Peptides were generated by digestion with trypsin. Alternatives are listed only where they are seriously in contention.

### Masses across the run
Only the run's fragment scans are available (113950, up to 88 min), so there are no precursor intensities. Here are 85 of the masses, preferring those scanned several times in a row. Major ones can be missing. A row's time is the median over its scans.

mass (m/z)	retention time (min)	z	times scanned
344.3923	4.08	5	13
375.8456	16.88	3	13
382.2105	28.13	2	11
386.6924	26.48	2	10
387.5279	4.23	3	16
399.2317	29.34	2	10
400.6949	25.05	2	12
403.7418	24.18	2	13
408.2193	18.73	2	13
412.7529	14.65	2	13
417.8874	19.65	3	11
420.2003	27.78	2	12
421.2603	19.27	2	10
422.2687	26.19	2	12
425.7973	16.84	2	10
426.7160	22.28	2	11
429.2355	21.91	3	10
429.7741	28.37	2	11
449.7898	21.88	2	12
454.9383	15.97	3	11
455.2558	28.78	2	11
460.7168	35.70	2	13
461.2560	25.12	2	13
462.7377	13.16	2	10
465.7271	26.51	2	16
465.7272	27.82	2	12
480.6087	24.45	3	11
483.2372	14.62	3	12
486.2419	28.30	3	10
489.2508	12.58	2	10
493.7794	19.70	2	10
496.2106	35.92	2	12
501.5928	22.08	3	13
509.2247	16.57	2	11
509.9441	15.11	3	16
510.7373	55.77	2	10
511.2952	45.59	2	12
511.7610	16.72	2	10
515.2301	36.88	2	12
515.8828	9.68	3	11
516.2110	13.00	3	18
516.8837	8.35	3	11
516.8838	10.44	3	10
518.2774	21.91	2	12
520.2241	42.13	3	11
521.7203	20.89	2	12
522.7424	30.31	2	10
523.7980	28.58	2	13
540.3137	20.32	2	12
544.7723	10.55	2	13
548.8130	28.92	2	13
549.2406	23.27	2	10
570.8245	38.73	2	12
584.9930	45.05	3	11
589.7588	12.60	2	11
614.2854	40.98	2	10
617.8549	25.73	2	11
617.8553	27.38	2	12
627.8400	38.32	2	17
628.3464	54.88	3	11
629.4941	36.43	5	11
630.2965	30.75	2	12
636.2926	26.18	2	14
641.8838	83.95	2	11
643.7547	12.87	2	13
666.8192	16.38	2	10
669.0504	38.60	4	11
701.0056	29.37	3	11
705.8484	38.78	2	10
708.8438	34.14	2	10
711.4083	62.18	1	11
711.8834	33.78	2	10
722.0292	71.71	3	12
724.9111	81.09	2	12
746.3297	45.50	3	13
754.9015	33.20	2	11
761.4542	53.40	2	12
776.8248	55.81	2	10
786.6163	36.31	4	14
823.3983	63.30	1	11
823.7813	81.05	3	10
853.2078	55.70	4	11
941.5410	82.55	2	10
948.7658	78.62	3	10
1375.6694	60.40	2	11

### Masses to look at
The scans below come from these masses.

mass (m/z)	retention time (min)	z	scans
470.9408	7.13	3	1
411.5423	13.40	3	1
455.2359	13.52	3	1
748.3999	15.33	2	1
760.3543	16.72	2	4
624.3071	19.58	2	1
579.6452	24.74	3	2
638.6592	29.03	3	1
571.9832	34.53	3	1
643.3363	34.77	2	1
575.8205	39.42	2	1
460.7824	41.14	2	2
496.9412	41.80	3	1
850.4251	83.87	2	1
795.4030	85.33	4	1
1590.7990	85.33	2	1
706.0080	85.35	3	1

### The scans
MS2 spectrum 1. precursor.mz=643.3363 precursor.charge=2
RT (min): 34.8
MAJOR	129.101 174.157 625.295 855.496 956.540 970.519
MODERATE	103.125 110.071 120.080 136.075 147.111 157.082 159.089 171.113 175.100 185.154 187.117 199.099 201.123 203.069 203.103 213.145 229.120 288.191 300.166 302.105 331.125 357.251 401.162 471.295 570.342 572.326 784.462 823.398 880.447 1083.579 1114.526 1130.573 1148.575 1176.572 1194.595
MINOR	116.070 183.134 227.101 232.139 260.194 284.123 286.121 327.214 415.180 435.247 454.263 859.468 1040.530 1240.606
Fragment assignments: {"147.11": "y1+", "260.19": "y2+", "357.25": "y3+", "471.30": "y4+", "784.46": "y7+", "855.50": "y8+", "970.52": "y9+", "203.07": "b2+", "129.10": "y1-H2O+", "454.26": "y4-NH3+"}
Ranked matches:
* SDIDADVVNPLK - firm, 99%

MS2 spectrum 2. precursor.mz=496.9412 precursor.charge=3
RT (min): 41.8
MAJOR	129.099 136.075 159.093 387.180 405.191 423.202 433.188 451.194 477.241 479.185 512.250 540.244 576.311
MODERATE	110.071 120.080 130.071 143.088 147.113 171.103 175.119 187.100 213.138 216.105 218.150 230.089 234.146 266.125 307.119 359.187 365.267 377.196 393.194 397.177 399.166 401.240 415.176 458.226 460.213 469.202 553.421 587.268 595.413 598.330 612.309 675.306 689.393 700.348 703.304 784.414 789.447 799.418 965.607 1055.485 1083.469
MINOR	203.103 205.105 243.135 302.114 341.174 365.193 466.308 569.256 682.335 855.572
Fragment assignments: {"175.12": "y1+", "477.24": "y5+", "576.31": "y6+", "689.39": "y7+", "458.23": "b4+", "587.27": "b5+", "700.35": "b6+", "799.42": "b7+", "460.21": "y5-NH3+", "569.26": "b5-H2O+", "682.34": "b6-H2O+"}
Ranked matches:
* SQIEEIVLVGGSTR as its M+1 isotope - firm, 99%

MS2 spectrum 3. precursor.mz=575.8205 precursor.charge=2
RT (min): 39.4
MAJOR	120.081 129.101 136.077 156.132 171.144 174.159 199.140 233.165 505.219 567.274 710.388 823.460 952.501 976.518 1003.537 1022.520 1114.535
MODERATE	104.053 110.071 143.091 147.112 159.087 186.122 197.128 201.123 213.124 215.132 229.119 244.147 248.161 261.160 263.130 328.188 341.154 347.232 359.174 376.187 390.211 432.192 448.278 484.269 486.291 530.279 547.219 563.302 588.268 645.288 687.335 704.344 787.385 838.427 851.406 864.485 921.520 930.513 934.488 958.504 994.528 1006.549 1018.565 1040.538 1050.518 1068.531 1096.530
Fragment assignments: {"147.11": "y1+", "248.16": "y2+", "347.23": "y3+", "448.28": "y4+", "563.30": "y5+", "823.46": "y7+", "952.50": "y8+", "328.19": "b3+", "934.49": "y8-H2O+", "376.19": "int. IFD", "120.08": "immonium F"}
Ranked matches:
* VVEIFDTVTK - firm, 99%

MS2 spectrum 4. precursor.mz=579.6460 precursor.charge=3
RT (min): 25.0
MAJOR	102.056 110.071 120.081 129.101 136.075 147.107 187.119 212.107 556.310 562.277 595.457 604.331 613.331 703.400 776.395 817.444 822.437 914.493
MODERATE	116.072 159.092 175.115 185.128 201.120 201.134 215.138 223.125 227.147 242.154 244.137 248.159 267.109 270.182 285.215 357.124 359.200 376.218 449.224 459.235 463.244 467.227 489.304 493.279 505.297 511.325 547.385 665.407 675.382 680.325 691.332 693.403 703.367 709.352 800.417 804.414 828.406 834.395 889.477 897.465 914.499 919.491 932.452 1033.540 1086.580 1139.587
Fragment assignments: {"248.16": "y2+", "376.22": "y3+", "489.30": "y4+", "604.33": "y5+", "703.40": "y6+", "817.44": "y7+", "914.49": "y8+", "493.28": "b4+", "822.44": "b7+", "919.49": "b8+", "1033.54": "b9+", "116.07": "y2-NH3++", "800.42": "y7-NH3+", "897.47": "y8-NH3+", "1139.59": "y10-NH3+", "613.33": "y11-H2O++", "675.38": "b6-H2O+", "467.23": "int. LEHS", "102.06": "immonium E", "110.07": "immonium H"}
Ranked matches:
* LLEHSIEPNVDLQTK as its M+1 isotope - firm, 99%

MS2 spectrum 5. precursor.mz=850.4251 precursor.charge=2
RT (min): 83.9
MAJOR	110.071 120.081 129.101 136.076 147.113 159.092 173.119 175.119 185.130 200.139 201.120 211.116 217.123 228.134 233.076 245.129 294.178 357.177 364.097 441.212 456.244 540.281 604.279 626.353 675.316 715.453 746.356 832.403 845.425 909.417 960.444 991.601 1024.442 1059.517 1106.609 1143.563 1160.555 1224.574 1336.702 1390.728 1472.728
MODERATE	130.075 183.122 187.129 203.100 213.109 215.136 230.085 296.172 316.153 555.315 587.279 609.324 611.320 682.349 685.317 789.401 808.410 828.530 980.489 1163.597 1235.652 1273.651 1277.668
Fragment assignments: {"147.11": "y1+", "294.18": "y2+", "980.49": "y8+", "1143.56": "y9+", "1472.73": "y12+", "228.13": "b2+", "129.10": "y1-H2O+", "1059.52": "b9-H2O+", "200.14": "a2+", "120.08": "immonium F", "136.08": "immonium Y"}
Ranked matches:
* VQDTIYDELLSEFK - tentative, 45%

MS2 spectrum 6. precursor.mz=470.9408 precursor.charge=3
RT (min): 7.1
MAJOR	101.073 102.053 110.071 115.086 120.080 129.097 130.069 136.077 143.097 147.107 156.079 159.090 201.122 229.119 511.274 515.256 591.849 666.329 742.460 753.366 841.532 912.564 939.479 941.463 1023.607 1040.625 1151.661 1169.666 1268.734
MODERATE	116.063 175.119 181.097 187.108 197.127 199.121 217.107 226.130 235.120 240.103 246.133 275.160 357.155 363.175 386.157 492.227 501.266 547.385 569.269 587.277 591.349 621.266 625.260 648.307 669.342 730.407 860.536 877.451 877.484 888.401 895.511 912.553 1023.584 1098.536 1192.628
Fragment assignments: {"742.46": "y6+", "841.53": "y7+", "912.56": "y8+", "1040.63": "y9+", "1169.67": "y10+", "1268.73": "y11+", "1151.66": "y10-H2O+", "115.09": "a2+", "101.07": "immonium Q"}
Ranked matches:
* AAVEQAVTRPIQK - good, 95%

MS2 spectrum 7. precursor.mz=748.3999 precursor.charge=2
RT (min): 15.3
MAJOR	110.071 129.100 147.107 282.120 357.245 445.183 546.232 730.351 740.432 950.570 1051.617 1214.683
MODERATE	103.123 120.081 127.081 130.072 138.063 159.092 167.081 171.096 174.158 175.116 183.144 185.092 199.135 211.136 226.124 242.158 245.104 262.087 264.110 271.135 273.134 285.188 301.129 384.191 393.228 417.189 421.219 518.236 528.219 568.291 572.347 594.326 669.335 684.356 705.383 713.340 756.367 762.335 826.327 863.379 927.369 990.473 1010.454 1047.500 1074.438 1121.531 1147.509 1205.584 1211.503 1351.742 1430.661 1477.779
Fragment assignments: {"572.35": "y6+", "740.43": "y8+", "950.57": "y10+", "1051.62": "y11+", "1214.68": "y12+", "1351.74": "y13+", "282.12": "b3+", "445.18": "b4+", "546.23": "b5+", "756.37": "b7+", "264.11": "b3-H2O+", "528.22": "b5-H2O+", "1121.53": "b12-H2O+", "417.19": "a4+", "518.24": "a5+", "167.08": "int. SP-H2O", "185.09": "int. SP", "273.13": "int. HY-CO", "301.13": "int. HY", "384.19": "int. PAGAS", "110.07": "immonium H"}
Ranked matches:
* SGHYTPIPAGASPLK - firm, 99%

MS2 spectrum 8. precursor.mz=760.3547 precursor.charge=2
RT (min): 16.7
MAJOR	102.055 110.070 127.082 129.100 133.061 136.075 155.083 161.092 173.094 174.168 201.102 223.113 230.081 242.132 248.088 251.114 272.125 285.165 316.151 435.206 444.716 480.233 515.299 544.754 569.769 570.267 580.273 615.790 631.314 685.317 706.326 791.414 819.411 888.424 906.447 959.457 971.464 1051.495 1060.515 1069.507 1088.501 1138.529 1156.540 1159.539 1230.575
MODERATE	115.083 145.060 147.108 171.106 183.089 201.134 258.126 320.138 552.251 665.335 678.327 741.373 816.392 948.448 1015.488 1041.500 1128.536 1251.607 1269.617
Fragment assignments: {"161.09": "y2+", "631.31": "b5+", "888.42": "b7+", "444.72": "b7++", "959.46": "b8+", "480.23": "b8++", "1088.50": "b9+", "544.75": "b9++", "1159.54": "b10+", "580.27": "b10++", "1230.58": "b11+", "615.79": "b11++", "272.13": "y3-H2O+", "102.06": "immonium E", "136.08": "immonium Y"}
Ranked matches:
* DYRPVEQAEAAEAA - firm, 99%

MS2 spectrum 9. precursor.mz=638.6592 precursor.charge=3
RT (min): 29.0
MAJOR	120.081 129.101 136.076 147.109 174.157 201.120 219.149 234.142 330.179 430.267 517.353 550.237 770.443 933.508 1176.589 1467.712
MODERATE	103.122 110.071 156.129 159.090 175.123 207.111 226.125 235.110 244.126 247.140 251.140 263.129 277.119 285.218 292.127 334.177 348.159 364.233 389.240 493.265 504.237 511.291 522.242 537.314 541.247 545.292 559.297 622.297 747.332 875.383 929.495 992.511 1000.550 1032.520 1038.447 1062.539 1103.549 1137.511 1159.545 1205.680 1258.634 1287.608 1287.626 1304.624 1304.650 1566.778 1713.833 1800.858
Fragment assignments: {"234.14": "y2+", "430.27": "y4+", "545.29": "y5+", "770.44": "y7+", "933.51": "y8+", "1062.54": "y9+", "1176.59": "y10+", "1304.65": "y11+", "1467.71": "y12+", "1566.78": "y13+", "1713.83": "y14+", "1800.86": "y15+", "201.12": "b2+", "129.10": "y1-H2O+", "1159.55": "y10-NH3+", "1287.63": "y11-NH3+", "330.18": "b3-H2O+", "207.11": "int. SF-CO", "235.11": "int. SF", "244.13": "int. KD", "292.13": "int. YQ", "334.18": "int. SFV", "120.08": "immonium F", "136.08": "immonium Y"}
Ranked matches:
* LSFVYQNEYPKDPVSK - firm, 99%

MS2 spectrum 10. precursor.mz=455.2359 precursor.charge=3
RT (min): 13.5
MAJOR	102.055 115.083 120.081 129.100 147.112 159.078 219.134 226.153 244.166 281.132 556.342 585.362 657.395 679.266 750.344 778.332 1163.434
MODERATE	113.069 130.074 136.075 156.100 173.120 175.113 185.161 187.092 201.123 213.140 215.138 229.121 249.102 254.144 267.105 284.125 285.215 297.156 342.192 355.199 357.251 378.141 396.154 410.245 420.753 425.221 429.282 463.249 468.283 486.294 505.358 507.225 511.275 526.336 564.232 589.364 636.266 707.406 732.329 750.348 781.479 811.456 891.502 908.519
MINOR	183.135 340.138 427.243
Fragment assignments: no ion series assigned
Ranked matches: no reliable match

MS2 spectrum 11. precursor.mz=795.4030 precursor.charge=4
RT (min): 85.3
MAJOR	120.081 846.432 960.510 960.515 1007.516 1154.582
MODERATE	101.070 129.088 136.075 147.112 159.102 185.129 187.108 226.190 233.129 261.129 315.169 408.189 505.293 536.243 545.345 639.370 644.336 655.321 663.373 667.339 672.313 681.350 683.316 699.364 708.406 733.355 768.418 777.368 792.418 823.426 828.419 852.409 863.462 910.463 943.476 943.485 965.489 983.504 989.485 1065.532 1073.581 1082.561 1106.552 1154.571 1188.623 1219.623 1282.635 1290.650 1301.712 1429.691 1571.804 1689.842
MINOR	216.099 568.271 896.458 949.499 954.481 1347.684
Fragment assignments: {"545.35": "y5+", "708.41": "y6+", "823.43": "y7+", "910.46": "y8+", "1007.52": "y9+", "1154.58": "y10+", "1282.64": "y11+", "1429.69": "y12+", "1689.84": "y14+", "699.36": "b7+", "846.43": "b8+", "943.49": "b9+", "1106.55": "b10+", "1219.62": "b11+", "1290.65": "b12+", "1347.68": "b13+", "568.27": "b6-H2O+", "681.35": "b7-H2O+", "828.42": "b8-H2O+", "185.13": "int. LA", "408.19": "int. FPY", "683.32": "int. PYFQF", "101.07": "immonium Q", "120.08": "immonium F", "136.08": "immonium Y"}
Ranked matches:
* IGGQETLFPYLAGAAPYFQFPSDYGISLR - firm, 99%
Probable second peptide in the scan: SVQLDEPTLVLDLPAEVQAAFK (3+, m/z 795.10): y1+ 147.11, b2+ 187.11, b6+ 672.31, y7+ 792.42, y8+ 863.46, y9+ 960.51, b9+ 983.50, b10+ 1082.56, y11+ 1188.62, y12+ 1301.71

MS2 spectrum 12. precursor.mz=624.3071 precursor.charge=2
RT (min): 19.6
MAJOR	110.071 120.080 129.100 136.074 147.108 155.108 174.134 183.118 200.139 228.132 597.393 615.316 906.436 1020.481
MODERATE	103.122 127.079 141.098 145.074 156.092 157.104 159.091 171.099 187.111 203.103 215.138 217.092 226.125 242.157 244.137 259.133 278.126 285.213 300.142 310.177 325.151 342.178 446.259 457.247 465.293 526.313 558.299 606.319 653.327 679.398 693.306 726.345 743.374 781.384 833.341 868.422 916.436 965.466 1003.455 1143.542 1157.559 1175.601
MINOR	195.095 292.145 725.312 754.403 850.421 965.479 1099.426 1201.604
Fragment assignments: {"310.18": "y2+", "457.25": "y3+", "558.30": "y4+", "615.32": "y5+", "743.37": "y6+", "906.44": "y7+", "1020.48": "y8+", "228.13": "b2+", "342.18": "b3+", "726.35": "y6-NH3+", "1003.46": "y8-NH3+", "325.15": "b3-NH3+", "200.14": "a2+", "120.08": "immonium F", "136.07": "immonium Y"}
Ranked matches:
* NINYQGTFYK - firm, 99%

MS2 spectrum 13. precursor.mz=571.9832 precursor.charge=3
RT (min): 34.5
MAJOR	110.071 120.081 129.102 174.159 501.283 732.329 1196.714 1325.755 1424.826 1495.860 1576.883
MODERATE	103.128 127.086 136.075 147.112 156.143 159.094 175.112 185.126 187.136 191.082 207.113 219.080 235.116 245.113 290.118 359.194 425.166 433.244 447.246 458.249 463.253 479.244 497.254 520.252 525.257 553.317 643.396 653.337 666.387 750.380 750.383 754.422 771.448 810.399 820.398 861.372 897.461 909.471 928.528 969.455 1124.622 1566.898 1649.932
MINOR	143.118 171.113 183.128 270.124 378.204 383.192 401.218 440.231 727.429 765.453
Fragment assignments: {"771.45": "y6+", "1196.71": "y10+", "1325.76": "y11+", "1424.83": "y12+", "1495.86": "y13+", "1566.90": "y14+", "219.08": "b2+", "290.12": "b3+", "754.42": "y6-NH3+"}
Ranked matches:
* M[Oxidation]AAVEAQLLPETLRR - fair, 65%

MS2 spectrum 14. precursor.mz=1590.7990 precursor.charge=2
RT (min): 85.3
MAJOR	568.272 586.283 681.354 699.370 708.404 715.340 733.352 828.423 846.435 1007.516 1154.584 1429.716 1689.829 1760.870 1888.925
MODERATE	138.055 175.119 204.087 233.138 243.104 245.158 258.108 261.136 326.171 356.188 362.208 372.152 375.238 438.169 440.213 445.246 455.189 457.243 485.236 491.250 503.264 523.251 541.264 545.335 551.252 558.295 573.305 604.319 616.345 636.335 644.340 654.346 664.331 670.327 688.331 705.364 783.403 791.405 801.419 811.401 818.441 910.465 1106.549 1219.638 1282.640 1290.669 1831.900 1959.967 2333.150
Fragment assignments: {"175.12": "y1+", "375.24": "y3+", "545.34": "y5+", "708.40": "y6+", "910.47": "y8+", "1007.52": "y9+", "1154.58": "y10+", "1282.64": "y11+", "1429.72": "y12+", "1689.83": "y14+", "1760.87": "y15+", "1831.90": "y16+", "1888.93": "y17+", "1959.97": "y18+", "2333.15": "y21+", "356.19": "b4+", "485.24": "b5+", "586.28": "b6+", "699.37": "b7+", "846.44": "b8+", "1106.55": "b10+", "1219.64": "b11+", "1290.67": "b12+", "568.27": "b6-H2O+", "681.35": "b7-H2O+", "828.42": "b8-H2O+", "457.24": "a5+", "818.44": "a8+", "258.11": "int. QE", "362.21": "int. TLF", "372.15": "int. GGQE", "445.25": "int. PYLA", "491.25": "int. ETLF", "573.31": "int. PYLAGA"}
Ranked matches:
* IGGQETLFPYLAGAAPYFQFPSDYGISLR as its M+2 isotope - firm, 99%

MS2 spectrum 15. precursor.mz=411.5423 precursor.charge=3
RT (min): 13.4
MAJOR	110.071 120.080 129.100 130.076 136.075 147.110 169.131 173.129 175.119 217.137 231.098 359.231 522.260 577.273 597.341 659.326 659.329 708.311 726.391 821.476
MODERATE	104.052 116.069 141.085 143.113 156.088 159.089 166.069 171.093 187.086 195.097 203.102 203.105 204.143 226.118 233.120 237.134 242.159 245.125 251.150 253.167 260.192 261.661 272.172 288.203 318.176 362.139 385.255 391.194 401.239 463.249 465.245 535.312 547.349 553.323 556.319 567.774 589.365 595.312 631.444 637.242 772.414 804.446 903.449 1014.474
Fragment assignments: {"147.11": "y1+", "318.18": "y4+", "465.25": "y5+", "522.26": "y6+", "659.33": "y7+", "772.41": "y8+", "903.45": "y9+", "129.10": "y1-H2O+", "1014.47": "y10-H2O+", "173.13": "a2+", "362.14": "int. TEM", "104.05": "immonium M", "110.07": "immonium H", "120.08": "immonium F"}
Ranked matches:
* VTEMIHGFGGGK - firm, 99%

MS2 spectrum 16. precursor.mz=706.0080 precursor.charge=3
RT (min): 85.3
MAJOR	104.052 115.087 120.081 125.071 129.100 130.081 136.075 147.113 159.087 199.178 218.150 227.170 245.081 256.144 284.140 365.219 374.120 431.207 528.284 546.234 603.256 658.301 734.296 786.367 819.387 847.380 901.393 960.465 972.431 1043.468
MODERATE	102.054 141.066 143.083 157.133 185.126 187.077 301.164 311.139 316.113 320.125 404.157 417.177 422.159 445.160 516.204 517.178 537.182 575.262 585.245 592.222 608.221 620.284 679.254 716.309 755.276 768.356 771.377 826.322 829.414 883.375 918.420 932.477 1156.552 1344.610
Fragment assignments: {"147.11": "y1+", "218.15": "y2+", "365.22": "y3+", "528.28": "y4+", "786.37": "y6+", "901.39": "y7+", "972.43": "y8+", "1043.47": "y9+", "1156.55": "y10+", "1344.61": "y12+", "960.47": "b8+", "768.36": "y6-H2O+", "883.38": "y7-H2O+", "199.18": "a2+", "115.09": "int. AA-CO", "143.08": "int. AA", "157.13": "int. LA-CO", "185.13": "int. LA", "256.14": "int. PW-CO", "284.14": "int. PW", "311.14": "int. YF", "316.11": "int. ADE", "320.13": "int. FDG", "374.12": "int. DEE", "417.18": "int. DGML", "431.21": "int. PWF", "445.16": "int. ADEE", "537.18": "int. DEEY", "546.23": "int. PWFD", "603.26": "int. PWFDG", "734.30": "int. PWFDGM", "102.05": "immonium E", "104.05": "immonium M", "120.08": "immonium F", "136.08": "immonium Y"}
Ranked matches:
* LLPWFDGMLAADEEYFAK - firm, 99%

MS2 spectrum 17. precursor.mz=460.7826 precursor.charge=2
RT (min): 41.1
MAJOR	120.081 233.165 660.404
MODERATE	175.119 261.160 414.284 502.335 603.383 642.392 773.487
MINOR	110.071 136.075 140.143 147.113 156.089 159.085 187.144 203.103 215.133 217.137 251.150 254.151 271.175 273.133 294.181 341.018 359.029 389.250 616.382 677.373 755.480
Fragment assignments: {"175.12": "y1+", "389.25": "y3+", "502.34": "y4+", "603.38": "y5+", "660.40": "y6+", "773.49": "y7+", "261.16": "b2+", "271.18": "y2-NH3+", "642.39": "y6-H2O+", "755.48": "y7-H2O+", "233.17": "a2+", "120.08": "immonium F"}
Ranked matches:
* FLGTLTLR - firm, 99%

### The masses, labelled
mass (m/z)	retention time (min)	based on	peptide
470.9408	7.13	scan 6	AAVEQAVTRPIQK
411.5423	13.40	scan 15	VTEMIHGFGGGK
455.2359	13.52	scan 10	not assigned
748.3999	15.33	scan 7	SGHYTPIPAGASPLK
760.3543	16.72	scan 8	DYRPVEQAEAAEAA
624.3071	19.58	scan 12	NINYQGTFYK
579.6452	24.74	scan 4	LLEHSIEPNVDLQTK as its M+1 isotope
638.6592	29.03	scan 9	LSFVYQNEYPKDPVSK
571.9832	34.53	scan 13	M[Oxidation]AAVEAQLLPETLRR (uncertain)
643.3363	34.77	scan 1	SDIDADVVNPLK
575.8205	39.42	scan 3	VVEIFDTVTK
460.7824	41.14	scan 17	FLGTLTLR
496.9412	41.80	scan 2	SQIEEIVLVGGSTR as its M+1 isotope
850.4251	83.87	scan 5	VQDTIYDELLSEFK (only a guess)
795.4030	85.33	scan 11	IGGQETLFPYLAGAAPYFQFPSDYGISLR
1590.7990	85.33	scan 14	IGGQETLFPYLAGAAPYFQFPSDYGISLR as its M+2 isotope
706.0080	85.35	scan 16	LLPWFDGMLAADEEYFAK